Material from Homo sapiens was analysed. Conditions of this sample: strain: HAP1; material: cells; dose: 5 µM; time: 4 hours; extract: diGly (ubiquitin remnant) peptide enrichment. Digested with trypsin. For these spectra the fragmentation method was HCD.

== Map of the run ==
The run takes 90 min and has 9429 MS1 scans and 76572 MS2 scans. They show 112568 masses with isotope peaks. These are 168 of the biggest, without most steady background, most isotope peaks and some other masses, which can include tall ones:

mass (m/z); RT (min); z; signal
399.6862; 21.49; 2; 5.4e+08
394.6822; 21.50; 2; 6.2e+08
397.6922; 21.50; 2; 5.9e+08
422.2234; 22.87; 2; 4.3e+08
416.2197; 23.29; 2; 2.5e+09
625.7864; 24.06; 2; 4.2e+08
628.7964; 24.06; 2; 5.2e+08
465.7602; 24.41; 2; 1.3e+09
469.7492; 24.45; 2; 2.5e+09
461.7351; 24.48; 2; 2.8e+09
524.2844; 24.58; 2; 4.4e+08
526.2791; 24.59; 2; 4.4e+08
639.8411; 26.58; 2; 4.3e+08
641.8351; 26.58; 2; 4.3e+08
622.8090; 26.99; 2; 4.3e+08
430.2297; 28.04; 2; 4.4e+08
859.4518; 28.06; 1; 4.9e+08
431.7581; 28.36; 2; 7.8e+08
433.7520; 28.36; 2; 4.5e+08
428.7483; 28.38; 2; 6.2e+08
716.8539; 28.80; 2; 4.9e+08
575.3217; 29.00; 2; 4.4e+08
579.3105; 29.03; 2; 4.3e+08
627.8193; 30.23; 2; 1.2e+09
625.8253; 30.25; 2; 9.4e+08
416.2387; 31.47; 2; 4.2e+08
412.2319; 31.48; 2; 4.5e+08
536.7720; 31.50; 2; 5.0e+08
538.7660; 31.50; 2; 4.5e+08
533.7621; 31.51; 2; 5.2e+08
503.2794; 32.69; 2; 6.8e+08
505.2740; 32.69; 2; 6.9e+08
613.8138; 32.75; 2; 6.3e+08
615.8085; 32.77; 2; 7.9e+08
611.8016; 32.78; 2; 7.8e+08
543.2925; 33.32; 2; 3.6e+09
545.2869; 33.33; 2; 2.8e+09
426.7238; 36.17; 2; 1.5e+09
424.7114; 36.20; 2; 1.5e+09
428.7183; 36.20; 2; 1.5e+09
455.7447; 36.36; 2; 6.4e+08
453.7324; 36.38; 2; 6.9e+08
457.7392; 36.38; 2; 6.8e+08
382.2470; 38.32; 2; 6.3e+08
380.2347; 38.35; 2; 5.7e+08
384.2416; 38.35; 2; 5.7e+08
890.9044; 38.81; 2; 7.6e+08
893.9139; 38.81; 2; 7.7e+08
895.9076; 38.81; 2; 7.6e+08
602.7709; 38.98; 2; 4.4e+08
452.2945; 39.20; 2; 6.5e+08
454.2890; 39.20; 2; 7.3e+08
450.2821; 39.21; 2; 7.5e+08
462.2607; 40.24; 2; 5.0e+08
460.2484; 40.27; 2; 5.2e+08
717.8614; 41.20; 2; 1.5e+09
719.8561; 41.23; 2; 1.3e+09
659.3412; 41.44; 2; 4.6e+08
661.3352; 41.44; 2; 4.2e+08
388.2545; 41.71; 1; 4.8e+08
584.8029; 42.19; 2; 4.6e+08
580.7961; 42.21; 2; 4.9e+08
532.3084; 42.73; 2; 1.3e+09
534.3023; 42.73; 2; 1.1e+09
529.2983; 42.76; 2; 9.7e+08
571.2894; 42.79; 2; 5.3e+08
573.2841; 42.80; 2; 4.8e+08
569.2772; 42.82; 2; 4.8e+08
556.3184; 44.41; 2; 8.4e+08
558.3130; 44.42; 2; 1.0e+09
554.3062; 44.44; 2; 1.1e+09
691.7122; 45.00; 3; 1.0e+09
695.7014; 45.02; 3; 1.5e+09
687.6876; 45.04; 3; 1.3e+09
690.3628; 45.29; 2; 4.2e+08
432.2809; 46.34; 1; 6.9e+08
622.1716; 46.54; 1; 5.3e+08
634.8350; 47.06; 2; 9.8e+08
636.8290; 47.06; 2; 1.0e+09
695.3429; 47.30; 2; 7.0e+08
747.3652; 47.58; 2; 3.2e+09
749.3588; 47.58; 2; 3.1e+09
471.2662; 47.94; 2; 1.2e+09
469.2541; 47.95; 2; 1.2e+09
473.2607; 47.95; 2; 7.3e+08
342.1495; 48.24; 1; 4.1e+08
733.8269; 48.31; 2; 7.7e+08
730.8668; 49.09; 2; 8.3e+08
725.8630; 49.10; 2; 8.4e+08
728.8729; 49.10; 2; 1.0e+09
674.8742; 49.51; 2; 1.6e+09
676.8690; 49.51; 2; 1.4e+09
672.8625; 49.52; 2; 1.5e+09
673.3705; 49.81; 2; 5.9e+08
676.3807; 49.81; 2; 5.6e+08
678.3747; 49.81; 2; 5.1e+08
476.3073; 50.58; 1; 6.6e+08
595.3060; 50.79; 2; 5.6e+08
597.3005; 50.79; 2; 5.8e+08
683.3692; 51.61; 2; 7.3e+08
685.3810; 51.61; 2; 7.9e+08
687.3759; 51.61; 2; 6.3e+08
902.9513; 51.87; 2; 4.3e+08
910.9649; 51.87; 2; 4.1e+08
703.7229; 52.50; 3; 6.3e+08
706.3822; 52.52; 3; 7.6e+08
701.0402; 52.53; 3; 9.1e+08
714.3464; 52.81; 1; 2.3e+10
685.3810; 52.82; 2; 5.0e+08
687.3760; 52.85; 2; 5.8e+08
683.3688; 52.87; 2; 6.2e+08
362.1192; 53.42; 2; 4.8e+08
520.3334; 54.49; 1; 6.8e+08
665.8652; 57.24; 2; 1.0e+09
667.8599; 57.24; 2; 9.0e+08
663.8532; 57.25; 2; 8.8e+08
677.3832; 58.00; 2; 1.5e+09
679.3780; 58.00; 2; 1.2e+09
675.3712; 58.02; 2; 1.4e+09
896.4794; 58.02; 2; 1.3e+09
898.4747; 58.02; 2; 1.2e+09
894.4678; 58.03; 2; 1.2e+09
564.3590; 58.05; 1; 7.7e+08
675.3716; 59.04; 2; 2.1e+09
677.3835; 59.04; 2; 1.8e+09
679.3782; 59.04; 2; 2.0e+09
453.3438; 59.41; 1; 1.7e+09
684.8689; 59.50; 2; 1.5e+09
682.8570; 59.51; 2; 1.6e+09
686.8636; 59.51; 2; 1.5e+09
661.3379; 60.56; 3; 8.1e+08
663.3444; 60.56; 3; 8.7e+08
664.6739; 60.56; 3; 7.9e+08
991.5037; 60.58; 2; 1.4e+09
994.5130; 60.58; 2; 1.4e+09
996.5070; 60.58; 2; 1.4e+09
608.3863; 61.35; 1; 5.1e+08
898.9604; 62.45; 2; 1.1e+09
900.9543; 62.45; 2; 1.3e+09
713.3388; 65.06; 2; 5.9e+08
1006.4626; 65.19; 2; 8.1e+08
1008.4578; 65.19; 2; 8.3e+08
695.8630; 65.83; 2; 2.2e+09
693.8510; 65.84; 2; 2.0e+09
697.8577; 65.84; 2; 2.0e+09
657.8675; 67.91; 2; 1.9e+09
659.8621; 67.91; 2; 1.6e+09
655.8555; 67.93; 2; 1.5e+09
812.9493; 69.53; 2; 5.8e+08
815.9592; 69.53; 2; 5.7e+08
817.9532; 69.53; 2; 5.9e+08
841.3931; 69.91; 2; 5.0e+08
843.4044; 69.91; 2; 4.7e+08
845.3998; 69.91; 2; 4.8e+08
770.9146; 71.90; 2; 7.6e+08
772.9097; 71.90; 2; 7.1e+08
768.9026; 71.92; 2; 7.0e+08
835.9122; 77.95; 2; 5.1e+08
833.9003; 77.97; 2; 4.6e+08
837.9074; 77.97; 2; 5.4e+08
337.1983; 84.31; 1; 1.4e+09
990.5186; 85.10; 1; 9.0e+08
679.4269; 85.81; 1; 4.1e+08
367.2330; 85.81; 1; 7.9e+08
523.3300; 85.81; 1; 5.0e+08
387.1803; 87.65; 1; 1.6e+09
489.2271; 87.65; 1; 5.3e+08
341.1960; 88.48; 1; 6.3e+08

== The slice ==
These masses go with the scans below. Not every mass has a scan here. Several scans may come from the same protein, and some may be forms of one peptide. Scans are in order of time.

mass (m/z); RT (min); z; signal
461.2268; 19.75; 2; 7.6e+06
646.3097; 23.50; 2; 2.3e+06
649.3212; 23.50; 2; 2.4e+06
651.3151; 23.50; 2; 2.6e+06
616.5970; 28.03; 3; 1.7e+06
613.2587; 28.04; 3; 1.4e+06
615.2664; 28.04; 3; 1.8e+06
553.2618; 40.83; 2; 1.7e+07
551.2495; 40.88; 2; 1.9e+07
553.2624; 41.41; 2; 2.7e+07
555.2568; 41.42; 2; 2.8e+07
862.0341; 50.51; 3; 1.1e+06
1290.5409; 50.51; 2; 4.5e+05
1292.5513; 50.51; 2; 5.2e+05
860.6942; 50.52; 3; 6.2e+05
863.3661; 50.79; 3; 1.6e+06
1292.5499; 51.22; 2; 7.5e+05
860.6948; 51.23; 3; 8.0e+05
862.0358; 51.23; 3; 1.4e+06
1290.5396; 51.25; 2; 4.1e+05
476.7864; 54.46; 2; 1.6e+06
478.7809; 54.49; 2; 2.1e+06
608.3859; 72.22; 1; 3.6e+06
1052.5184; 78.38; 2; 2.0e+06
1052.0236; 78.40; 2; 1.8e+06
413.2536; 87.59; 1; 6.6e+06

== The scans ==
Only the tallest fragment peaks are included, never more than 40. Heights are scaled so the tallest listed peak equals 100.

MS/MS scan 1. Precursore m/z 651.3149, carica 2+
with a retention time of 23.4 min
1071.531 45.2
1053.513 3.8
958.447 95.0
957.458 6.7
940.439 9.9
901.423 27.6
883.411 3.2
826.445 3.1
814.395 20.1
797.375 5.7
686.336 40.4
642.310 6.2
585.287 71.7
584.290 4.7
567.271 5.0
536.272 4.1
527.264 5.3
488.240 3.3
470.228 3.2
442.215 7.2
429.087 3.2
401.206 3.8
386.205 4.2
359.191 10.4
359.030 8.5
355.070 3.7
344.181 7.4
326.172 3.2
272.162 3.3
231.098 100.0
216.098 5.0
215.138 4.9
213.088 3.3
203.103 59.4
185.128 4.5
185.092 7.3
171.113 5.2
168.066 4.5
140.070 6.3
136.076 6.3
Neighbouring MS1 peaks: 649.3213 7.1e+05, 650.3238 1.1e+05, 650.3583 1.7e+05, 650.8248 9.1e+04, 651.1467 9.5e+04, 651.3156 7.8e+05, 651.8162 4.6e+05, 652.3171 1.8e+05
First choice: TELGSQTPESSR[Label:13C(6)15N(4)], 99%
Protein: KAT8 regulatory NSL complex subunit 2 (KANSL2, Q9H9L4)
Fragment annotation:
1071.531 45.2 y10
1053.513 3.8 y10-H2O
958.447 95.0 y9
957.458 6.7 none
940.439 9.9 y9-H2O
901.423 27.6 y8
883.411 3.2 y8-H2O
826.445 3.1 none
814.395 20.1 b8
797.375 5.7 b8-NH3
686.336 40.4 y6
642.310 6.2 precursor-H2O(2+)
585.287 71.7 y5
584.290 4.7 none
567.271 5.0 y5-H2O
536.272 4.1 y10(2+)
527.264 5.3 y10-H2O(2+)
488.240 3.3 b5
470.228 3.2 b5-H2O
442.215 7.2 y8-H2O(2+)
429.087 3.2 none
401.206 3.8 b4
386.205 4.2 LGSQ internal
359.191 10.4 y3
359.030 8.5 none
355.070 3.7 none
344.181 7.4 b3
326.172 3.2 b3-H2O
272.162 3.3 y2
231.098 100.0 b2
216.098 5.0 SQ internal
215.138 4.9 none
213.088 3.3 b2-H2O
203.103 59.4 a2
185.128 4.5 y1
185.092 7.3 none
171.113 5.2 LG internal
168.066 4.5 none
140.070 6.3 none
136.076 6.3 none

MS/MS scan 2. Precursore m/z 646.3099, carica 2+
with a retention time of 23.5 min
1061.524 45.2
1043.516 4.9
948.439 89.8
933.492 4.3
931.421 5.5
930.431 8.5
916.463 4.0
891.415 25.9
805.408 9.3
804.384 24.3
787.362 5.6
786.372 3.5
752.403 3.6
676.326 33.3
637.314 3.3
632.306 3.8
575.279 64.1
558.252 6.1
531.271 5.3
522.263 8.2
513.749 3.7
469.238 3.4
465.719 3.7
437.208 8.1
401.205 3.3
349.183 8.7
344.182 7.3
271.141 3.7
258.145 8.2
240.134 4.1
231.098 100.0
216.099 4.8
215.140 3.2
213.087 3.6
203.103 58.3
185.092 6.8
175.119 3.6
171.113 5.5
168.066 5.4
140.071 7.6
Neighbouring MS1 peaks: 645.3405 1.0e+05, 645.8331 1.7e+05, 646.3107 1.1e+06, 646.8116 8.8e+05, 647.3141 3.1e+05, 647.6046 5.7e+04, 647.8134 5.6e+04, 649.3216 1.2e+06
Relative to scan 1, the neutral mass is about 10.01 Da lighter. Recurring here: that scan's b2, b3 and b4. Moved by the same mass: scan 1's y1 to 175.12, y3 to 349.18, y5 to 575.28, y6 to 676.33, y8 to 891.42.
First choice: TELGSQTPESSR, 99%
Protein: KAT8 regulatory NSL complex subunit 2 (KANSL2, Q9H9L4)
Fragment annotation:
1061.524 45.2 y10
1043.516 4.9 y10-H2O
948.439 89.8 y9
933.492 4.3 none
931.421 5.5 y9-NH3
930.431 8.5 y9-H2O
916.463 4.0 none
891.415 25.9 y8
805.408 9.3 none
804.384 24.3 y7
787.362 5.6 y7-NH3
786.372 3.5 y7-H2O
752.403 3.6 none
676.326 33.3 y6
637.314 3.3 none
632.306 3.8 none
575.279 64.1 y5
558.252 6.1 y5-NH3
531.271 5.3 none
522.263 8.2 y10-H2O(2+)
513.749 3.7 none
469.238 3.4 none
465.719 3.7 y9-H2O(2+)
437.208 8.1 y8-H2O(2+)
401.205 3.3 b4
349.183 8.7 y3
344.182 7.3 b3
271.141 3.7 none
258.145 8.2 LGS internal
240.134 4.1 LGS-H2O internal
231.098 100.0 b2
216.099 4.8 SQ internal
215.140 3.2 none
213.087 3.6 b2-H2O
203.103 58.3 a2
185.092 6.8 none
175.119 3.6 y1
171.113 5.5 LG internal
168.066 5.4 none
140.071 7.6 none

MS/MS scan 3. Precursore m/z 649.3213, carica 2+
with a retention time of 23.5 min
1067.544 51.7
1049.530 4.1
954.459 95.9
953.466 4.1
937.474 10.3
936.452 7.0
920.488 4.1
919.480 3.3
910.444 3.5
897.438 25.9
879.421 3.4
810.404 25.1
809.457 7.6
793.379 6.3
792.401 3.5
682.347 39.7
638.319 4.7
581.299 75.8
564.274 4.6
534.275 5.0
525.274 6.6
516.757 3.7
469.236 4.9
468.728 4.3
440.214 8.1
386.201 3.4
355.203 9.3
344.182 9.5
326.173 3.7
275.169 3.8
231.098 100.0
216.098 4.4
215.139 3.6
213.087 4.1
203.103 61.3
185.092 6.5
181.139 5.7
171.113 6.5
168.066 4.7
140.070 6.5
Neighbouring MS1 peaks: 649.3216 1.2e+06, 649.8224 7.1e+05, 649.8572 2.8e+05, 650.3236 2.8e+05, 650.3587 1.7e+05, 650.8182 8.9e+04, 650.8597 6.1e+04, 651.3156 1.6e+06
Against scan 2, the neutral mass is about 6.02 Da heavier. Recurring here: that scan's b2 and b3. Moved by the same mass: that scan's y1 to 181.14, y3 to 355.20, y5 to 581.30, y6 to 682.35, y7 to 810.40.
First choice: TELGSQTPESSR[Label:13C(6)], 99%
Protein: KAT8 regulatory NSL complex subunit 2 (KANSL2, Q9H9L4)
Fragment annotation:
1067.544 51.7 y10
1049.530 4.1 y10-H2O
954.459 95.9 y9
953.466 4.1 none
937.474 10.3 none
936.452 7.0 y9-H2O
920.488 4.1 none
919.480 3.3 none
910.444 3.5 none
897.438 25.9 y8
879.421 3.4 y8-H2O
810.404 25.1 y7
809.457 7.6 none
793.379 6.3 y7-NH3
792.401 3.5 y7-H2O
682.347 39.7 y6
638.319 4.7 none
581.299 75.8 y5
564.274 4.6 y5-NH3
534.275 5.0 y10(2+)
525.274 6.6 y10-H2O(2+)
516.757 3.7 none
469.236 4.9 none
468.728 4.3 y9-H2O(2+)
440.214 8.1 y8-H2O(2+)
386.201 3.4 LGSQ internal
355.203 9.3 y3
344.182 9.5 b3
326.173 3.7 b3-H2O
275.169 3.8 none
231.098 100.0 b2
216.098 4.4 SQ internal
215.139 3.6 none
213.087 4.1 b2-H2O
203.103 61.3 a2
185.092 6.5 none
181.139 5.7 y1
171.113 6.5 LG internal
168.066 4.7 none
140.070 6.5 none

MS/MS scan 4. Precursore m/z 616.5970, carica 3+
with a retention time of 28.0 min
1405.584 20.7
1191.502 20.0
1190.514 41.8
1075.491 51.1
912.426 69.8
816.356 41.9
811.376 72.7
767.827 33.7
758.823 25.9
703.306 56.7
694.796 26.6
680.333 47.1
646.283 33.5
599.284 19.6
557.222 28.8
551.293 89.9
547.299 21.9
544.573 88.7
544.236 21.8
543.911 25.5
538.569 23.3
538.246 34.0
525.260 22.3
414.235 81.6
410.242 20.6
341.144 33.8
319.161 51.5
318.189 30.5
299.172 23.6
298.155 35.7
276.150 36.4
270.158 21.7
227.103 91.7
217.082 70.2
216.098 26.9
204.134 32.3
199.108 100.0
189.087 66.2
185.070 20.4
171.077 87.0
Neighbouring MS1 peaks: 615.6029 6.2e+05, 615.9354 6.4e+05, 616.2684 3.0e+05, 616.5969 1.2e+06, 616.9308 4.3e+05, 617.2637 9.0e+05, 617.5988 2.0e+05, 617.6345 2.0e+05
First choice: TDPENTDYTMEHGATR[Label:13C(6)15N(4)], 99%
Protein: Splicing factor YJU2 (YJU2, Q9BW85)
Fragment annotation:
1405.584 20.7 y12
1191.502 20.0 none
1190.514 41.8 y10
1075.491 51.1 y9
912.426 69.8 y8
816.356 41.9 y14(2+)
811.376 72.7 y7
767.827 33.7 y13(2+)
758.823 25.9 y13-H2O(2+)
703.306 56.7 y12(2+)
694.796 26.6 y12-NH3(2+)
680.333 47.1 y6
646.283 33.5 y11(2+)
599.284 19.6 none
557.222 28.8 b5
551.293 89.9 y5
547.299 21.9 none
544.573 88.7 y14(3+)
544.236 21.8 none
543.911 25.5 none
538.569 23.3 none
538.246 34.0 y9(2+)
525.260 22.3 none
414.235 81.6 y4
410.242 20.6 none
341.144 33.8 PEN internal
319.161 51.5 none
318.189 30.5 none
299.172 23.6 none
298.155 35.7 none
276.150 36.4 y5(2+)
270.158 21.7 none
227.103 91.7 PE internal
217.082 70.2 b2
216.098 26.9 NT internal
204.134 32.3 none
199.108 100.0 y4-NH3(2+)
189.087 66.2 a2
185.070 20.4 none
171.077 87.0 none

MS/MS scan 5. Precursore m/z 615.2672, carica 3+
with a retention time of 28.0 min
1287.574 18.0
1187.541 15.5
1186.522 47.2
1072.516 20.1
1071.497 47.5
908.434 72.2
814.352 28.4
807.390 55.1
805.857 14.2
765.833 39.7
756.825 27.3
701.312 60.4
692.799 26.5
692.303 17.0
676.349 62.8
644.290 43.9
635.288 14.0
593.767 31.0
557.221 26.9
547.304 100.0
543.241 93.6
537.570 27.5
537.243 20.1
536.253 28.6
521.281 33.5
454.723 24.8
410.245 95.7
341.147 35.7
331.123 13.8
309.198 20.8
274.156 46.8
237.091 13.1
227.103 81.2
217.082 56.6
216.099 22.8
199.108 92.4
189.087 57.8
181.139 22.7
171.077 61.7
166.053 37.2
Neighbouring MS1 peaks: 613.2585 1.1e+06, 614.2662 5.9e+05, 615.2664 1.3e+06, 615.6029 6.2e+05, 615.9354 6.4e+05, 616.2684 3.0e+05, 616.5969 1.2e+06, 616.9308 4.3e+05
Compared with scan 4, this peptide measures about 3.99 Da lighter. Recurring here: scan 4's b2 and b5. Shifted by that mass, divided by the ion's charge: scan 4's y4 to 410.25, y5 to 547.30, y5(2+) to 274.16, y6 to 676.35, y7 to 807.39.
First choice: TDPENTDYTMEHGATR[Label:13C(6)], 99%
Protein: Splicing factor YJU2 (YJU2, Q9BW85)
Fragment annotation:
1287.574 18.0 y11
1187.541 15.5 none
1186.522 47.2 y10
1072.516 20.1 none
1071.497 47.5 y9
908.434 72.2 y8
814.352 28.4 none
807.390 55.1 y7
805.857 14.2 none
765.833 39.7 y13(2+)
756.825 27.3 y13-H2O(2+)
701.312 60.4 y12(2+)
692.799 26.5 y12-NH3(2+)
692.303 17.0 y12-H2O(2+)
676.349 62.8 y6
644.290 43.9 y11(2+)
635.288 14.0 y11-H2O(2+)
593.767 31.0 y10(2+)
557.221 26.9 b5
547.304 100.0 y5
543.241 93.6 y14(3+)
537.570 27.5 none
537.243 20.1 none
536.253 28.6 y9(2+)
521.281 33.5 none
454.723 24.8 y8(2+)
410.245 95.7 y4
341.147 35.7 PEN internal
331.123 13.8 NTD internal
309.198 20.8 none
274.156 46.8 y5(2+)
237.091 13.1 none
227.103 81.2 PE internal
217.082 56.6 b2
216.099 22.8 NT internal
199.108 92.4 PE-CO internal
189.087 57.8 a2
181.139 22.7 y1
171.077 61.7 none
166.053 37.2 none

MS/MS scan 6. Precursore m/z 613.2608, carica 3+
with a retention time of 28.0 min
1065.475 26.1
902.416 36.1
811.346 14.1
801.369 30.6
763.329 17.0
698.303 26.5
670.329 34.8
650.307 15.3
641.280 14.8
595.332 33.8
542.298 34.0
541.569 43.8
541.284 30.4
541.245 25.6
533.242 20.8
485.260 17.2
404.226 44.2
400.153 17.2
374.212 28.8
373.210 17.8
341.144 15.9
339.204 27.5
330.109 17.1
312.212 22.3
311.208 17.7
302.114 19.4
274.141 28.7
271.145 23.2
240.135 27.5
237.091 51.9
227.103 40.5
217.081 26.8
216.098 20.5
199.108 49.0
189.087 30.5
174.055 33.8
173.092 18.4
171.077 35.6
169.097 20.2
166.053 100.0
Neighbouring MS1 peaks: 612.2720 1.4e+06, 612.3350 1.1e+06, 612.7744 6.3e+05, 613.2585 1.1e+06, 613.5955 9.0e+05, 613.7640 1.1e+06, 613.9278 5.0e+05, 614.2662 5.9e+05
Compared with scan 5, the neutral mass is about 6.02 Da lighter. Shared peaks include scan 5's b2. Moved by the same mass, divided by the ion's charge: that scan's y4 to 404.23, y5 to 541.28, y5(2+) to 271.15, y6 to 670.33, y7 to 801.37.
First choice: TDPENTDYTMEHGATR, 99%
Protein: Splicing factor YJU2 (YJU2, Q9BW85)
Fragment annotation:
1065.475 26.1 y9
902.416 36.1 y8
811.346 14.1 y14(2+)
801.369 30.6 y7
763.329 17.0 none
698.303 26.5 y12(2+)
670.329 34.8 y6
650.307 15.3 none
641.280 14.8 y11(2+)
595.332 33.8 none
542.298 34.0 none
541.569 43.8 none
541.284 30.4 y5
541.245 25.6 none
533.242 20.8 y9(2+)
485.260 17.2 none
404.226 44.2 y4
400.153 17.2 none
374.212 28.8 none
373.210 17.8 none
341.144 15.9 PEN internal
339.204 27.5 none
330.109 17.1 none
312.212 22.3 none
311.208 17.7 none
302.114 19.4 none
274.141 28.7 none
271.145 23.2 y5(2+)
240.135 27.5 none
237.091 51.9 none
227.103 40.5 none
217.081 26.8 b2
216.098 20.5 none
199.108 49.0 none
189.087 30.5 a2
174.055 33.8 none
173.092 18.4 none
171.077 35.6 none
169.097 20.2 none
166.053 100.0 none

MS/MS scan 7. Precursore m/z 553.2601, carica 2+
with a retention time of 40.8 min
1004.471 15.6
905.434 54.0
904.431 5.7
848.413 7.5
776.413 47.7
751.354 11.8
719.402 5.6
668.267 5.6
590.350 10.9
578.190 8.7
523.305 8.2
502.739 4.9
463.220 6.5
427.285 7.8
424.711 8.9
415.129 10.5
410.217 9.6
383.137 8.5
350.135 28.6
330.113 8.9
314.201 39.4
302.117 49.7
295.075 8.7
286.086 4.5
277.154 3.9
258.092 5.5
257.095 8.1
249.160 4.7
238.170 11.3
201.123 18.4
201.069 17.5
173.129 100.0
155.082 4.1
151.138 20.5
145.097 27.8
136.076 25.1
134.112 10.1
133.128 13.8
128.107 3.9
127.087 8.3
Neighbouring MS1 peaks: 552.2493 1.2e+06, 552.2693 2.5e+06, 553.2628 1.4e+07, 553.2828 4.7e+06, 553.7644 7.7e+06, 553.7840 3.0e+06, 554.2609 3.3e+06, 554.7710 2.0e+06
First choice: TC[+125.0477]GEYIYK[+4.0251], 90%
Protein: Splicing factor YJU2 (YJU2, Q9BW85)
Fragment annotation:
1004.471 15.6 y7
905.434 54.0 none
904.431 5.7 none
848.413 7.5 none
776.413 47.7 y6
751.354 11.8 none
719.402 5.6 none
668.267 5.6 none
590.350 10.9 y4
578.190 8.7 C[+125.0477]GEY internal
523.305 8.2 none
502.739 4.9 y7(2+)
463.220 6.5 GEYI internal
427.285 7.8 y3
424.711 8.9 none
415.129 10.5 C[+125.0477]GE internal
410.217 9.6 none
383.137 8.5 none
350.135 28.6 GEY internal
330.113 8.9 b2
314.201 39.4 y2
302.117 49.7 a2
295.075 8.7 none
286.086 4.5 none
277.154 3.9 none
258.092 5.5 none
257.095 8.1 none
249.160 4.7 none
238.170 11.3 none
201.123 18.4 none
201.069 17.5 none
173.129 100.0 none
155.082 4.1 none
151.138 20.5 y1
145.097 27.8 none
136.076 25.1 imm Y
134.112 10.1 y1-NH3
133.128 13.8 y1-H2O
128.107 3.9 none
127.087 8.3 none

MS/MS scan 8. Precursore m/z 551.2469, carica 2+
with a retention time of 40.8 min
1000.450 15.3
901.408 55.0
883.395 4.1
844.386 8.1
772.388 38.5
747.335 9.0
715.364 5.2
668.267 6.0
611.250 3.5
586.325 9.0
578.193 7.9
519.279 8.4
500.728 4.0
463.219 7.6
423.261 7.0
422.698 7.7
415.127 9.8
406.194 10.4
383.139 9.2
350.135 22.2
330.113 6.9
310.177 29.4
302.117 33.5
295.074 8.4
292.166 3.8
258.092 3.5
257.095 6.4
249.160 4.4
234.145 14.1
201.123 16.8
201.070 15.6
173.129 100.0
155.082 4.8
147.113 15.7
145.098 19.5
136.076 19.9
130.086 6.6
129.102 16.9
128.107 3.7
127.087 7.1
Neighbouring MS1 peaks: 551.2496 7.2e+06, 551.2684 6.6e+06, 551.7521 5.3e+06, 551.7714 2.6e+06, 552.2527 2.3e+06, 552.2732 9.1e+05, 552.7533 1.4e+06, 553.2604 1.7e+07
Relative to scan 7, the neutral mass is about 4.03 Da lighter. Recurring here: that scan's b2. Moved by the same mass: scan 7's y1 to 147.11, y2 to 310.18, y3 to 423.26, y4 to 586.33, y6 to 772.39.
First choice: TC[+125.0477]GEYIYK, 90%
Protein: Splicing factor YJU2 (YJU2, Q9BW85)
Fragment annotation:
1000.450 15.3 y7
901.408 55.0 none
883.395 4.1 none
844.386 8.1 none
772.388 38.5 y6
747.335 9.0 none
715.364 5.2 y5
668.267 6.0 none
611.250 3.5 none
586.325 9.0 y4
578.193 7.9 C[+125.0477]GEY internal
519.279 8.4 none
500.728 4.0 y7(2+)
463.219 7.6 GEYI internal
423.261 7.0 y3
422.698 7.7 none
415.127 9.8 C[+125.0477]GE internal
406.194 10.4 none
383.139 9.2 none
350.135 22.2 GEY internal
330.113 6.9 b2
310.177 29.4 y2
302.117 33.5 a2
295.074 8.4 none
292.166 3.8 y2-H2O
258.092 3.5 none
257.095 6.4 none
249.160 4.4 none
234.145 14.1 none
201.123 16.8 none
201.070 15.6 none
173.129 100.0 none
155.082 4.8 none
147.113 15.7 y1
145.098 19.5 none
136.076 19.9 imm Y
130.086 6.6 y1-NH3
129.102 16.9 y1-H2O
128.107 3.7 none
127.087 7.1 none

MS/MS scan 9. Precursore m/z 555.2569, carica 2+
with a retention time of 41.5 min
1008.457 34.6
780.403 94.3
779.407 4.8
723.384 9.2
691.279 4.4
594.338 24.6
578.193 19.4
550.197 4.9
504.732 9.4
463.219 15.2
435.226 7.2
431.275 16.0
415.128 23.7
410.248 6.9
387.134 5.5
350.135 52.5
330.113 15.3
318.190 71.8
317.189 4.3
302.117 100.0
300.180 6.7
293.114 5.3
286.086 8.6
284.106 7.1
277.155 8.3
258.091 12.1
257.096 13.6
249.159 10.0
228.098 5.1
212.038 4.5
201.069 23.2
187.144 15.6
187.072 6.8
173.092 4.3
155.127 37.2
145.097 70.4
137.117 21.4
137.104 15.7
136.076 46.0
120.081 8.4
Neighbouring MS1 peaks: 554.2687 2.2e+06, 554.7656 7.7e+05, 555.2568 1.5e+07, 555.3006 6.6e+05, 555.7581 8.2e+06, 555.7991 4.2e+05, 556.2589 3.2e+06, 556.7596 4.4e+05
Against scan 8, this peptide measures about 8.02 Da heavier. The peaks in common include scan 8's b2. Shifted by that mass: that scan's y1 to 155.13, y2 to 318.19, y3 to 431.28, y4 to 594.34, y5 to 723.38.
First choice: TC[+125.0477]GEYIYK[+8.0142], 90%
Protein: Splicing factor YJU2 (YJU2, Q9BW85)
Fragment annotation:
1008.457 34.6 y7
780.403 94.3 y6
779.407 4.8 none
723.384 9.2 y5
691.279 4.4 none
594.338 24.6 y4
578.193 19.4 C[+125.0477]GEY internal
550.197 4.9 none
504.732 9.4 y7(2+)
463.219 15.2 GEYI internal
435.226 7.2 none
431.275 16.0 y3
415.128 23.7 C[+125.0477]GE internal
410.248 6.9 none
387.134 5.5 b3
350.135 52.5 GEY internal
330.113 15.3 b2
318.190 71.8 y2
317.189 4.3 none
302.117 100.0 a2
300.180 6.7 y2-H2O
293.114 5.3 EY internal
286.086 8.6 C[+125.0477]G internal
284.106 7.1 none
277.155 8.3 YI internal
258.091 12.1 C[+125.0477]G-CO internal
257.096 13.6 none
249.159 10.0 YI-CO internal
228.098 5.1 none
212.038 4.5 none
201.069 23.2 none
187.144 15.6 none
187.072 6.8 GE internal
173.092 4.3 none
155.127 37.2 y1
145.097 70.4 none
137.117 21.4 y1-H2O
137.104 15.7 none
136.076 46.0 imm Y
120.081 8.4 none

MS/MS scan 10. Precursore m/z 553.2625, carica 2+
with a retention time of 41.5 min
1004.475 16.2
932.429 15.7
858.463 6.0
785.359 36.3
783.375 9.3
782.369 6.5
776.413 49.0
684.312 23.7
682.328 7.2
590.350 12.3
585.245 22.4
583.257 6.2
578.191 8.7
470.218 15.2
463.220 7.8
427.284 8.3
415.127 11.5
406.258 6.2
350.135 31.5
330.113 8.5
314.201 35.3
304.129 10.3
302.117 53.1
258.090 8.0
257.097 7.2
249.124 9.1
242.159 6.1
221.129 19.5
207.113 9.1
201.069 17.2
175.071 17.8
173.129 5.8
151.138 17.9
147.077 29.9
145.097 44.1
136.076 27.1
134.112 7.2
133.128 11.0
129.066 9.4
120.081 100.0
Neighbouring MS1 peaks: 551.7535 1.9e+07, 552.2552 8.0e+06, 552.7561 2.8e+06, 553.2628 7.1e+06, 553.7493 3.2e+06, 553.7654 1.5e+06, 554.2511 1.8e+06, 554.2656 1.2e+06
Same precursor as scan 7. The peaks in common include that scan's b2, y1, y2, y3, y4, y6 and y7.
First choice: TC[+125.0477]GEYIYK[+4.0251], 90%
Protein: Splicing factor YJU2 (YJU2, Q9BW85)
Fragment annotation:
1004.475 16.2 y7
932.429 15.7 none
858.463 6.0 none
785.359 36.3 none
783.375 9.3 none
782.369 6.5 none
776.413 49.0 y6
684.312 23.7 none
682.328 7.2 none
590.350 12.3 y4
585.245 22.4 none
583.257 6.2 none
578.191 8.7 C[+125.0477]GEY internal
470.218 15.2 none
463.220 7.8 GEYI internal
427.284 8.3 y3
415.127 11.5 C[+125.0477]GE internal
406.258 6.2 none
350.135 31.5 GEY internal
330.113 8.5 b2
314.201 35.3 y2
304.129 10.3 none
302.117 53.1 a2
258.090 8.0 none
257.097 7.2 none
249.124 9.1 none
242.159 6.1 none
221.129 19.5 none
207.113 9.1 none
201.069 17.2 none
175.071 17.8 none
173.129 5.8 none
151.138 17.9 y1
147.077 29.9 none
145.097 44.1 none
136.076 27.1 imm Y
134.112 7.2 y1-NH3
133.128 11.0 y1-H2O
129.066 9.4 none
120.081 100.0 none

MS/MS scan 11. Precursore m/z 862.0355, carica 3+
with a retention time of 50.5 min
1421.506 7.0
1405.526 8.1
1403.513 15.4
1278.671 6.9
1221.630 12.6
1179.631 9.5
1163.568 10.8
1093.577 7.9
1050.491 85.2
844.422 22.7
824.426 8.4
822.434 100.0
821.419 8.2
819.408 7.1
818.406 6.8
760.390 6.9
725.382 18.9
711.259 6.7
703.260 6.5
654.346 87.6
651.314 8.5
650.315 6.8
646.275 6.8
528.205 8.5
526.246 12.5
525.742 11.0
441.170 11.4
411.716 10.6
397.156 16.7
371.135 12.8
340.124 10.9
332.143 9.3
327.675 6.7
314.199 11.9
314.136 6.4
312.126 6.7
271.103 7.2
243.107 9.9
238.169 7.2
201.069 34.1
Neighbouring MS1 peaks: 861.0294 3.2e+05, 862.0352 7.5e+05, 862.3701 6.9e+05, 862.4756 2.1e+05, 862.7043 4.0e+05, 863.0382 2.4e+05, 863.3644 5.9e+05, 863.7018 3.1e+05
First choice: GGAGNTSTSC[+125.0477]GDSNSIC[+125.0477]PAPSTMSK[+4.0251], 90%
Protein: Ribose-5-phosphate isomerase (RPIA, P49247)
Fragment annotation:
1421.506 7.0 b15
1405.526 8.1 none
1403.513 15.4 b15-H2O
1278.671 6.9 none
1221.630 12.6 none
1179.631 9.5 none
1163.568 10.8 y10
1093.577 7.9 none
1050.491 85.2 y9
844.422 22.7 none
824.426 8.4 none
822.434 100.0 y8
821.419 8.2 none
819.408 7.1 none
818.406 6.8 none
760.390 6.9 none
725.382 18.9 y7
711.259 6.7 none
703.260 6.5 none
654.346 87.6 y6
651.314 8.5 none
650.315 6.8 none
646.275 6.8 b8
528.205 8.5 b7-NH3
526.246 12.5 y9(2+) M+1
525.742 11.0 y9(2+)
441.170 11.4 b6-NH3
411.716 10.6 y8(2+)
397.156 16.7 none
371.135 12.8 none
340.124 10.9 b5-NH3
332.143 9.3 none
327.675 6.7 y6(2+)
314.199 11.9 none
314.136 6.4 none
312.126 6.7 none
271.103 7.2 none
243.107 9.9 b4
238.169 7.2 y2
201.069 34.1 none

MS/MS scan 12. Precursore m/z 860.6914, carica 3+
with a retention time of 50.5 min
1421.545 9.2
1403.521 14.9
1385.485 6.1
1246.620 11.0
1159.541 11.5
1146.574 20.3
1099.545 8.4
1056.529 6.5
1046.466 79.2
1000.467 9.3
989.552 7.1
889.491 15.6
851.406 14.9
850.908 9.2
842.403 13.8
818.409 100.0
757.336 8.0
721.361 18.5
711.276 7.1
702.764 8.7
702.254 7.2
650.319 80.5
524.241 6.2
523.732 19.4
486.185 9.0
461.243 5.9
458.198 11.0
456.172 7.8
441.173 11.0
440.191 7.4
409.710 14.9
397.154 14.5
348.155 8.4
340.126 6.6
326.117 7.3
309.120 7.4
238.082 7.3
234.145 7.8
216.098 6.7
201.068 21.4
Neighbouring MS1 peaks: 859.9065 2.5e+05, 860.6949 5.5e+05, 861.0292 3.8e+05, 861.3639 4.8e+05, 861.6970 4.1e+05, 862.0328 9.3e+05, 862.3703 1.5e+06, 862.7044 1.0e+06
Against scan 11, this peptide measures about 4.03 Da lighter. Moved by the same mass, divided by the ion's charge: that scan's y6 to 650.32, y7 to 721.36, y8 to 818.41, y8(2+) to 409.71, y9 to 1046.47.
First choice: GGAGNTSTSC[+125.0477]GDSNSIC[+125.0477]PAPSTMSK, 90%
Protein: Ribose-5-phosphate isomerase (RPIA, P49247)
Fragment annotation:
1421.545 9.2 b15
1403.521 14.9 b15-H2O
1385.485 6.1 none
1246.620 11.0 none
1159.541 11.5 y10
1146.574 20.3 none
1099.545 8.4 none
1056.529 6.5 none
1046.466 79.2 y9
1000.467 9.3 none
989.552 7.1 none
889.491 15.6 none
851.406 14.9 none
850.908 9.2 none
842.403 13.8 none
818.409 100.0 y8
757.336 8.0 none
721.361 18.5 y7
711.276 7.1 none
702.764 8.7 none
702.254 7.2 none
650.319 80.5 y6
524.241 6.2 none
523.732 19.4 y9(2+)
486.185 9.0 none
461.243 5.9 none
458.198 11.0 b6
456.172 7.8 none
441.173 11.0 b6-NH3
440.191 7.4 b6-H2O
409.710 14.9 y8(2+)
397.154 14.5 C[+125.0477]PA internal
348.155 8.4 y3-NH3
340.126 6.6 b5-NH3
326.117 7.3 C[+125.0477]P internal
309.120 7.4 none
238.082 7.3 none
234.145 7.8 y2
216.098 6.7 NT internal
201.068 21.4 none

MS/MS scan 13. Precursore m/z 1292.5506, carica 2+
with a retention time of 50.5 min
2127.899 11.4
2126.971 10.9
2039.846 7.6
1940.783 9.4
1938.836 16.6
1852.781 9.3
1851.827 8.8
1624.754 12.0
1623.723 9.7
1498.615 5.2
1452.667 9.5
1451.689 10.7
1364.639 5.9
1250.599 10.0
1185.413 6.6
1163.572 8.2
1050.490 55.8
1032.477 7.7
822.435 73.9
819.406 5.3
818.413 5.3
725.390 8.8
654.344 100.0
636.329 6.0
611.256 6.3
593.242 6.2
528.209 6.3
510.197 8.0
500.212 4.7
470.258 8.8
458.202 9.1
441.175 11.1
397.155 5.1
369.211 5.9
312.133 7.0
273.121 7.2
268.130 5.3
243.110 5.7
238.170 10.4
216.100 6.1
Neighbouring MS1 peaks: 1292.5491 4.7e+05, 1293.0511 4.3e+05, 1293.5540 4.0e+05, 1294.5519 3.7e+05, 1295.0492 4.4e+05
Same neutral mass as scan 11, in a different charge state and at about the same time. Recurring here: that scan's b4, y2, y6, y7, y8, y9 and y10.
First choice: GGAGNTSTSC[+125.0477]GDSNSIC[+125.0477]PAPSTMSK[+4.0251], 90%
Protein: Ribose-5-phosphate isomerase (RPIA, P49247)
Fragment annotation:
2127.899 11.4 none
2126.971 10.9 none
2039.846 7.6 y18
1940.783 9.4 none
1938.836 16.6 y17
1852.781 9.3 none
1851.827 8.8 none
1624.754 12.0 none
1623.723 9.7 y15
1498.615 5.2 none
1452.667 9.5 none
1451.689 10.7 y13
1364.639 5.9 y12
1250.599 10.0 y11
1185.413 6.6 none
1163.572 8.2 y10
1050.490 55.8 y9
1032.477 7.7 y9-H2O
822.435 73.9 y8
819.406 5.3 none
818.413 5.3 none
725.390 8.8 y7
654.344 100.0 y6
636.329 6.0 y6-H2O
611.256 6.3 none
593.242 6.2 none
528.209 6.3 b7-NH3
510.197 8.0 none
500.212 4.7 none
470.258 8.8 y4
458.202 9.1 b6
441.175 11.1 b6-NH3
397.155 5.1 C[+125.0477]PA internal
369.211 5.9 y3
312.133 7.0 none
273.121 7.2 GNT internal
268.130 5.3 none
243.110 5.7 b4
238.170 10.4 y2
216.100 6.1 NT internal

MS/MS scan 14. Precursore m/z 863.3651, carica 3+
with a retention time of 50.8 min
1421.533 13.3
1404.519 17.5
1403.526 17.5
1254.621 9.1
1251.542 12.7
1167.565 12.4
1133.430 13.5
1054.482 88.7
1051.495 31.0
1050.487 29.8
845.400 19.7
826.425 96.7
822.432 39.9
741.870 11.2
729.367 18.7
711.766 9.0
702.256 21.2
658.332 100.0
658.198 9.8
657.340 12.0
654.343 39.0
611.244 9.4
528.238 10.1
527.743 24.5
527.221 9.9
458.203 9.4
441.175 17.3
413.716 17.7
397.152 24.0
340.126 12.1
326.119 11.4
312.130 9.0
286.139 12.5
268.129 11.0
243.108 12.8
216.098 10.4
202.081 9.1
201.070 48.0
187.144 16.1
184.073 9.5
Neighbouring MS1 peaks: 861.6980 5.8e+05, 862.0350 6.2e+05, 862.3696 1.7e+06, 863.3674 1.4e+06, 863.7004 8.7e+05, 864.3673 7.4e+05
Compared with scan 12, this peptide measures about 8.02 Da heavier. Recurring here: scan 12's b6 and b15. Moved by the same mass, divided by the ion's charge: that scan's y6 to 658.33, y7 to 729.37, y8 to 826.43, y8(2+) to 413.72, y9 to 1054.48.
First choice: GGAGNTSTSC[+125.0477]GDSNSIC[+125.0477]PAPSTMSK[+8.0142], 90%
Protein: Ribose-5-phosphate isomerase (RPIA, P49247)
Fragment annotation:
1421.533 13.3 b15
1404.519 17.5 b15-NH3
1403.526 17.5 b15-H2O
1254.621 9.1 none
1251.542 12.7 none
1167.565 12.4 y10
1133.430 13.5 b12
1054.482 88.7 y9
1051.495 31.0 none
1050.487 29.8 none
845.400 19.7 none
826.425 96.7 y8
822.432 39.9 none
741.870 11.2 none
729.367 18.7 y7
711.766 9.0 none
702.256 21.2 none
658.332 100.0 y6
658.198 9.8 none
657.340 12.0 none
654.343 39.0 none
611.244 9.4 none
528.238 10.1 none
527.743 24.5 y9(2+)
527.221 9.9 b7-H2O
458.203 9.4 b6
441.175 17.3 b6-NH3
413.716 17.7 y8(2+)
397.152 24.0 none
340.126 12.1 b5-NH3
326.119 11.4 C[+125.0477]P internal
312.130 9.0 none
286.139 12.5 PST internal
268.129 11.0 PST-H2O internal
243.108 12.8 b4
216.098 10.4 NT internal
202.081 9.1 SN internal
201.070 48.0 none
187.144 16.1 none
184.073 9.5 SN-H2O internal

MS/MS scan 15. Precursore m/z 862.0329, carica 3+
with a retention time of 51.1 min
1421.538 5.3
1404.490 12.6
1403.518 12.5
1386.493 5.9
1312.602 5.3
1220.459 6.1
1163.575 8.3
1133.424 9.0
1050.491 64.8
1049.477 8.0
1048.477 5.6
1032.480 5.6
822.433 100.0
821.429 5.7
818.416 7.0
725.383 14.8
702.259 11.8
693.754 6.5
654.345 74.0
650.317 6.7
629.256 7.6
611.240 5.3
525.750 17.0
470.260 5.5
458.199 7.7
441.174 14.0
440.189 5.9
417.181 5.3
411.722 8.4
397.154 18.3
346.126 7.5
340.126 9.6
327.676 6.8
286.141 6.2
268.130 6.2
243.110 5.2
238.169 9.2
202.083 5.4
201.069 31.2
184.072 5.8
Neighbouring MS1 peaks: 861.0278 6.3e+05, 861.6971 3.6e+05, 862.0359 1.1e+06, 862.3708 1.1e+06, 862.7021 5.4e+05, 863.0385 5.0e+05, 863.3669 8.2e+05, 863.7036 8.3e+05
Same precursor as scan 11. Recurring here: that scan's y6, y6(2+), y7, y8, y8(2+), y9, y9(2+) and y10.
First choice: GGAGNTSTSC[+125.0477]GDSNSIC[+125.0477]PAPSTMSK[+4.0251], 90%
Protein: Ribose-5-phosphate isomerase (RPIA, P49247)
Fragment annotation:
1421.538 5.3 b15
1404.490 12.6 b15-NH3
1403.518 12.5 b15-H2O
1386.493 5.9 none
1312.602 5.3 none
1220.459 6.1 b13
1163.575 8.3 y10
1133.424 9.0 b12
1050.491 64.8 y9
1049.477 8.0 none
1048.477 5.6 none
1032.480 5.6 y9-H2O
822.433 100.0 y8
821.429 5.7 none
818.416 7.0 none
725.383 14.8 y7
702.259 11.8 none
693.754 6.5 none
654.345 74.0 y6
650.317 6.7 none
629.256 7.6 b8-NH3
611.240 5.3 none
525.750 17.0 y9(2+)
470.260 5.5 y4
458.199 7.7 b6
441.174 14.0 b6-NH3
440.189 5.9 b6-H2O
417.181 5.3 PSTM internal
411.722 8.4 y8(2+)
397.154 18.3 C[+125.0477]PA internal
346.126 7.5 none
340.126 9.6 b5-NH3
327.676 6.8 y6(2+)
286.141 6.2 PST internal
268.130 6.2 PST-H2O internal
243.110 5.2 b4
238.169 9.2 y2
202.083 5.4 SN internal
201.069 31.2 none
184.072 5.8 SN-H2O internal

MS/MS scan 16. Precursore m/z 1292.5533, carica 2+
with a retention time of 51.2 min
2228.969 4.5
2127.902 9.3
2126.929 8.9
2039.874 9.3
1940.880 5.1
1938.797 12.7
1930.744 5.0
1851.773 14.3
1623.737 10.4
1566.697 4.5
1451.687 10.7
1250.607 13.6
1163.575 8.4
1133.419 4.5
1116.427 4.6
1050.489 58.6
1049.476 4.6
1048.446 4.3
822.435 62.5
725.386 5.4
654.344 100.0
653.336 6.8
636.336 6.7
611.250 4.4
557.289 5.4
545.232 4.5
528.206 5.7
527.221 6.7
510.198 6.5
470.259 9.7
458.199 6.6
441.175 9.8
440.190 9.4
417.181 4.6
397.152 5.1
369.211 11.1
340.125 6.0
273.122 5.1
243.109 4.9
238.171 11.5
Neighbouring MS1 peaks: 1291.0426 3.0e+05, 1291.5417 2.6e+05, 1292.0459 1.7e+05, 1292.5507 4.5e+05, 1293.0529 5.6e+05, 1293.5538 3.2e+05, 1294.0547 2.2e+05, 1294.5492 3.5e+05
The same precursor as scan 13. The peaks in common include that scan's y8, y9, y10, y11, y13, y15, y17 and y18.
First choice: GGAGNTSTSC[+125.0477]GDSNSIC[+125.0477]PAPSTMSK[+4.0251], 90%
Protein: Ribose-5-phosphate isomerase (RPIA, P49247)
Fragment annotation:
2228.969 4.5 none
2127.902 9.3 none
2126.929 8.9 y19
2039.874 9.3 y18
1940.880 5.1 none
1938.797 12.7 y17
1930.744 5.0 b19
1851.773 14.3 y16
1623.737 10.4 y15
1566.697 4.5 y14
1451.687 10.7 y13
1250.607 13.6 y11
1163.575 8.4 y10
1133.419 4.5 b12
1116.427 4.6 none
1050.489 58.6 y9
1049.476 4.6 none
1048.446 4.3 none
822.435 62.5 y8
725.386 5.4 y7
654.344 100.0 y6
653.336 6.8 none
636.336 6.7 y6-H2O
611.250 4.4 none
557.289 5.4 y5
545.232 4.5 b7
528.206 5.7 b7-NH3
527.221 6.7 b7-H2O
510.198 6.5 none
470.259 9.7 y4
458.199 6.6 b6
441.175 9.8 b6-NH3
440.190 9.4 b6-H2O
417.181 4.6 PSTM internal
397.152 5.1 C[+125.0477]PA internal
369.211 11.1 y3
340.125 6.0 b5-NH3
273.122 5.1 GNT internal
243.109 4.9 b4
238.171 11.5 y2

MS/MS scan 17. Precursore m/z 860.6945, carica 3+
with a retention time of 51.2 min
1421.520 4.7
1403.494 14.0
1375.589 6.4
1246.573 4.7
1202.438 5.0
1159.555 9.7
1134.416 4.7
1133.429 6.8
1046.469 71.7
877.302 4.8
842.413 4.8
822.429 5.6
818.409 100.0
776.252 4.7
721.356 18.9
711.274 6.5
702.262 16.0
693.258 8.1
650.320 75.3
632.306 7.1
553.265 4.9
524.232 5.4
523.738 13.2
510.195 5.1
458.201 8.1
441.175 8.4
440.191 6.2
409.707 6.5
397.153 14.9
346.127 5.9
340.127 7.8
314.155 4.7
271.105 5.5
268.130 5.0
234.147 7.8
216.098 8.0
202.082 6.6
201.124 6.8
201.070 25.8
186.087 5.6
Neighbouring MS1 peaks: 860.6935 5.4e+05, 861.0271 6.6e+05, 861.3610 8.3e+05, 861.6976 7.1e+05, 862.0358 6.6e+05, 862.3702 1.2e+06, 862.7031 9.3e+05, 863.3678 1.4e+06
The same precursor as scan 12. Shared peaks include scan 12's y2, y6, y7, y8, y8(2+), y9, y9(2+) and y10.
First choice: GGAGNTSTSC[+125.0477]GDSNSIC[+125.0477]PAPSTMSK, 90%
Protein: Ribose-5-phosphate isomerase (RPIA, P49247)
Fragment annotation:
1421.520 4.7 b15
1403.494 14.0 b15-H2O
1375.589 6.4 none
1246.573 4.7 y11
1202.438 5.0 b13-H2O
1159.555 9.7 y10
1134.416 4.7 none
1133.429 6.8 b12
1046.469 71.7 y9
877.302 4.8 none
842.413 4.8 none
822.429 5.6 none
818.409 100.0 y8
776.252 4.7 none
721.356 18.9 y7
711.274 6.5 none
702.262 16.0 none
693.258 8.1 none
650.320 75.3 y6
632.306 7.1 y6-H2O
553.265 4.9 y5
524.232 5.4 none
523.738 13.2 y9(2+)
510.195 5.1 none
458.201 8.1 b6
441.175 8.4 b6-NH3
440.191 6.2 b6-H2O
409.707 6.5 y8(2+)
397.153 14.9 C[+125.0477]PA internal
346.127 5.9 none
340.127 7.8 b5-NH3
314.155 4.7 none
271.105 5.5 none
268.130 5.0 y5-H2O(2+)
234.147 7.8 y2
216.098 8.0 NT internal
202.082 6.6 SN internal
201.124 6.8 SI internal
201.070 25.8 none
186.087 5.6 b3

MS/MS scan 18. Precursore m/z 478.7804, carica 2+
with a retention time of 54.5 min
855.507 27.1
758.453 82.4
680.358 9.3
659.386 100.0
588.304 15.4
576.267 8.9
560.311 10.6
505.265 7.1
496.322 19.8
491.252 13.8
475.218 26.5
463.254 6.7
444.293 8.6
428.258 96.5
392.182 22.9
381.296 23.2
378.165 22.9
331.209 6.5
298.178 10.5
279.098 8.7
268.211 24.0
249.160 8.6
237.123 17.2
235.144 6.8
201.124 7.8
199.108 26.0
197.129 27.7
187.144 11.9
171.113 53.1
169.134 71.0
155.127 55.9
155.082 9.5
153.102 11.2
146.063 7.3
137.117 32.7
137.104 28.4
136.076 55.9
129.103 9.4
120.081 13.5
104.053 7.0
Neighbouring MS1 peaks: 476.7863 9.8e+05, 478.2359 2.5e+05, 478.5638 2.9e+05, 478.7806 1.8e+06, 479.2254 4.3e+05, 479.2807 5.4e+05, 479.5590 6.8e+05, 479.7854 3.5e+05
First choice: TPVYDLLK[Label:13C(6)15N(2)], 99%
Protein: RISC-loading complex subunit TARBP2 (TARBP2, Q15633)
Fragment annotation:
855.507 27.1 y7
758.453 82.4 y6
680.358 9.3 none
659.386 100.0 y5
588.304 15.4 PVYDL internal
576.267 8.9 b5
560.311 10.6 none
505.265 7.1 YDLL internal
496.322 19.8 y4
491.252 13.8 VYDL internal
475.218 26.5 PVYD internal
463.254 6.7 none
444.293 8.6 none
428.258 96.5 y7(2+)
392.182 22.9 YDL internal
381.296 23.2 y3
378.165 22.9 VYD internal
331.209 6.5 none
298.178 10.5 b3
279.098 8.7 YD internal
268.211 24.0 y2
249.160 8.6 none
237.123 17.2 none
235.144 6.8 none
201.124 7.8 none
199.108 26.0 b2
197.129 27.7 PV internal
187.144 11.9 none
171.113 53.1 a2
169.134 71.0 PV-CO internal
155.127 55.9 y1
155.082 9.5 none
153.102 11.2 none
146.063 7.3 none
137.117 32.7 y1-H2O
137.104 28.4 none
136.076 55.9 imm Y
129.103 9.4 none
120.081 13.5 none
104.053 7.0 none

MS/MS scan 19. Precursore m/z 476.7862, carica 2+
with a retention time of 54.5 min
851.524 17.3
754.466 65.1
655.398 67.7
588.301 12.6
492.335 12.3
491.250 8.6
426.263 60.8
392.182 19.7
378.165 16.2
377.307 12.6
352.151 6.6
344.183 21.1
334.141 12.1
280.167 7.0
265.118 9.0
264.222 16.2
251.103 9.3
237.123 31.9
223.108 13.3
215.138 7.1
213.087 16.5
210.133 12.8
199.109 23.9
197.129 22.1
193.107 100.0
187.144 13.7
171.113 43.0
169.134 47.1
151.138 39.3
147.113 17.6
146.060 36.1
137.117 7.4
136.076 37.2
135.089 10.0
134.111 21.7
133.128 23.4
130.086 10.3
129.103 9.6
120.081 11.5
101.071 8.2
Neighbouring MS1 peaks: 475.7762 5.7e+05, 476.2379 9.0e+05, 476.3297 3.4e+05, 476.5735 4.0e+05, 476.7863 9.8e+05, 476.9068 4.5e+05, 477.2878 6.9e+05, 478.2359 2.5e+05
Against scan 18, this peptide measures about 3.99 Da lighter. Shared peaks include that scan's b2. Shifted by that mass: scan 18's y1 to 151.14, y2 to 264.22, y3 to 377.31, y4 to 492.34, y5 to 655.40.
First choice: TPVYDLLK[Label:2H(4)], 99%
Protein: RISC-loading complex subunit TARBP2 (TARBP2, Q15633)
Fragment annotation:
851.524 17.3 y7
754.466 65.1 y6
655.398 67.7 y5
588.301 12.6 PVYDL internal
492.335 12.3 y4
491.250 8.6 VYDL internal
426.263 60.8 y7(2+)
392.182 19.7 YDL internal
378.165 16.2 VYD internal
377.307 12.6 y3
352.151 6.6 none
344.183 21.1 none
334.141 12.1 none
280.167 7.0 b3-H2O
265.118 9.0 none
264.222 16.2 y2
251.103 9.3 none
237.123 31.9 none
223.108 13.3 none
215.138 7.1 none
213.087 16.5 none
210.133 12.8 none
199.109 23.9 b2
197.129 22.1 PV internal
193.107 100.0 none
187.144 13.7 none
171.113 43.0 a2
169.134 47.1 PV-CO internal
151.138 39.3 y1
147.113 17.6 none
146.060 36.1 none
137.117 7.4 none
136.076 37.2 imm Y
135.089 10.0 none
134.111 21.7 y1-NH3
133.128 23.4 y1-H2O
130.086 10.3 none
129.103 9.6 none
120.081 11.5 none
101.071 8.2 none

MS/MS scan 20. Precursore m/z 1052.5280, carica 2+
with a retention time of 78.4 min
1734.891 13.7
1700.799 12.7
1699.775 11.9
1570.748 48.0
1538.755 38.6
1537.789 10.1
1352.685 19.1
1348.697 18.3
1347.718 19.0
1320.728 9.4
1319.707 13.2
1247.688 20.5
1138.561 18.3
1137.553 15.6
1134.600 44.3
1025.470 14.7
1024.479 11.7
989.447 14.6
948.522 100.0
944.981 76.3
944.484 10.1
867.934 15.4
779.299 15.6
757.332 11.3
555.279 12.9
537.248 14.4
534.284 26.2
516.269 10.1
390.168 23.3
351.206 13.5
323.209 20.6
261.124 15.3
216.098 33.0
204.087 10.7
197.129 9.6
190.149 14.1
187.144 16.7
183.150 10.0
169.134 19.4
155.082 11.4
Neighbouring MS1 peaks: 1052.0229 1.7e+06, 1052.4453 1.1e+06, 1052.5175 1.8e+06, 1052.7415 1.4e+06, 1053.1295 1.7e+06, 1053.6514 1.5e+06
First choice: TNPGPVGETLLC[+125.0477]Q[+0.9840]LSSYAK, 80%
Protein: KAT8 regulatory NSL complex subunit 2 (KANSL2, Q9H9L4), if the peptide is right
Fragment annotation:
1734.891 13.7 y15
1700.799 12.7 none
1699.775 11.9 none
1570.748 48.0 none
1538.755 38.6 y13
1537.789 10.1 none
1352.685 19.1 y11
1348.697 18.3 none
1347.718 19.0 none
1320.728 9.4 none
1319.707 13.2 none
1247.688 20.5 none
1138.561 18.3 y9
1137.553 15.6 none
1134.600 44.3 none
1025.470 14.7 y8
1024.479 11.7 none
989.447 14.6 none
948.522 100.0 none
944.981 76.3 y17(2+)
944.484 10.1 none
867.934 15.4 y15(2+)
779.299 15.6 none
757.332 11.3 none
555.279 12.9 y5
537.248 14.4 none
534.284 26.2 none
516.269 10.1 none
390.168 23.3 none
351.206 13.5 PGPV internal
323.209 20.6 none
261.124 15.3 none
216.098 33.0 b2
204.087 10.7 none
197.129 9.6 none
190.149 14.1 none
187.144 16.7 none
183.150 10.0 none
169.134 19.4 none
155.082 11.4 none

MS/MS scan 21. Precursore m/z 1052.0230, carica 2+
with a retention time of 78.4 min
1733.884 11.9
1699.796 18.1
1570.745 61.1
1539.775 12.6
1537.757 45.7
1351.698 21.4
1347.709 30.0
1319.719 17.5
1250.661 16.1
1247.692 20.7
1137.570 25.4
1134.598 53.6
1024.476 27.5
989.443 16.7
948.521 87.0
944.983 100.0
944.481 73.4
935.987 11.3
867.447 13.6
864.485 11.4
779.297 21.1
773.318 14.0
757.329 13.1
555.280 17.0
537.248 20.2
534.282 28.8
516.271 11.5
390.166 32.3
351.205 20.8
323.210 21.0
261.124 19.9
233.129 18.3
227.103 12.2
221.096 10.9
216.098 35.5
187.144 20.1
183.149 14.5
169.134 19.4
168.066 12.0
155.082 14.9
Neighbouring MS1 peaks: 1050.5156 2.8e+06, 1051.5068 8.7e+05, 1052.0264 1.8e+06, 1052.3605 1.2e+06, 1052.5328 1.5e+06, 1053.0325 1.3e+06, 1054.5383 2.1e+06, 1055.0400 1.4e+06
First choice: TNPGPVGETLLC[+125.0477]QLSSYAK, 90%
Protein: KAT8 regulatory NSL complex subunit 2 (KANSL2, Q9H9L4)
Fragment annotation:
1733.884 11.9 y15
1699.796 18.1 none
1570.745 61.1 none
1539.775 12.6 none
1537.757 45.7 y13
1351.698 21.4 y11
1347.709 30.0 none
1319.719 17.5 none
1250.661 16.1 y10
1247.692 20.7 none
1137.570 25.4 y9
1134.598 53.6 none
1024.476 27.5 y8
989.443 16.7 none
948.521 87.0 none
944.983 100.0 y17(2+) M+1
944.481 73.4 y17(2+)
935.987 11.3 none
867.447 13.6 y15(2+)
864.485 11.4 none
779.297 21.1 none
773.318 14.0 none
757.329 13.1 none
555.280 17.0 y5
537.248 20.2 none
534.282 28.8 none
516.271 11.5 none
390.166 32.3 none
351.205 20.8 PGPV internal
323.210 21.0 none
261.124 19.9 none
233.129 18.3 none
227.103 12.2 none
221.096 10.9 none
216.098 35.5 b2
187.144 20.1 none
183.149 14.5 none
169.134 19.4 none
168.066 12.0 none
155.082 14.9 none

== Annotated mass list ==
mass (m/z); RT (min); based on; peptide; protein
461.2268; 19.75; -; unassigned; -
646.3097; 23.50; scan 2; TELGSQTPESSR; KANSL2
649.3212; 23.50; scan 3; TELGSQTPESSR[Label:13C(6)]; KANSL2
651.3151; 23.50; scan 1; TELGSQTPESSR[Label:13C(6)15N(4)]; KANSL2
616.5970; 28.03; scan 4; TDPENTDYTMEHGATR[Label:13C(6)15N(4)]; YJU2
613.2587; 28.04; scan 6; TDPENTDYTMEHGATR; YJU2
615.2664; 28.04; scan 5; TDPENTDYTMEHGATR[Label:13C(6)]; YJU2
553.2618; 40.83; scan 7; TC[+125.0477]GEYIYK[+4.0251]; YJU2
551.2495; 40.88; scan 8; TC[+125.0477]GEYIYK; YJU2
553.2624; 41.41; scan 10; TC[+125.0477]GEYIYK[+4.0251]; YJU2
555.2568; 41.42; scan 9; TC[+125.0477]GEYIYK[+8.0142]; YJU2
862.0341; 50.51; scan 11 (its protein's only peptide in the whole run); GGAGNTSTSC[+125.0477]GDSNSIC[+125.0477]PAPSTMSK[+4.0251]; RPIA (rests on one peptide)
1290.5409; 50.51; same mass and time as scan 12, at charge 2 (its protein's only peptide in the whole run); GGAGNTSTSC[+125.0477]GDSNSIC[+125.0477]PAPSTMSK; RPIA (rests on one peptide)
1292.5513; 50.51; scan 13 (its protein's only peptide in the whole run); GGAGNTSTSC[+125.0477]GDSNSIC[+125.0477]PAPSTMSK[+4.0251]; RPIA (rests on one peptide)
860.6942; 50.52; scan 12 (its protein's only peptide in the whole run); GGAGNTSTSC[+125.0477]GDSNSIC[+125.0477]PAPSTMSK; RPIA (rests on one peptide)
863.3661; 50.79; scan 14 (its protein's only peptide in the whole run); GGAGNTSTSC[+125.0477]GDSNSIC[+125.0477]PAPSTMSK[+8.0142]; RPIA (rests on one peptide)
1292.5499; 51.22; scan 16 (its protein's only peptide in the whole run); GGAGNTSTSC[+125.0477]GDSNSIC[+125.0477]PAPSTMSK[+4.0251]; RPIA (rests on one peptide)
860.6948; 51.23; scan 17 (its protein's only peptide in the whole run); GGAGNTSTSC[+125.0477]GDSNSIC[+125.0477]PAPSTMSK; RPIA (rests on one peptide)
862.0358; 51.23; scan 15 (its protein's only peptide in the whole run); GGAGNTSTSC[+125.0477]GDSNSIC[+125.0477]PAPSTMSK[+4.0251]; RPIA (rests on one peptide)
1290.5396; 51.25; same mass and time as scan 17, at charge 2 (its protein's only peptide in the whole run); GGAGNTSTSC[+125.0477]GDSNSIC[+125.0477]PAPSTMSK; RPIA (rests on one peptide)
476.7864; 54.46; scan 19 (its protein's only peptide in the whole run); TPVYDLLK[Label:2H(4)]; TARBP2 (rests on one peptide)
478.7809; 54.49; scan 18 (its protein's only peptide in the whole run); TPVYDLLK[Label:13C(6)15N(2)]; TARBP2 (rests on one peptide)
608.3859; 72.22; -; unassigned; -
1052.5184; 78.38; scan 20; TNPGPVGETLLC[+125.0477]Q[+0.9840]LSSYAK (uncertain); KANSL2, if the peptide is right
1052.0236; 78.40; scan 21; TNPGPVGETLLC[+125.0477]QLSSYAK; KANSL2
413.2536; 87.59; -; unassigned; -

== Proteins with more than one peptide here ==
- Scans 1, 2, 3 and 21: 2 peptides of KAT8 regulatory NSL complex subunit 2 (KANSL2, Q9H9L4). These scans cover residues 106-136 of its 492 residues. Scan 20 may belong here too.
- Scans 4, 5, 6, 7, 8, 9 and 10: 2 peptides of Splicing factor YJU2 (YJU2, Q9BW85). These scans cover residues 45-52 and 91-106 of its 323 residues.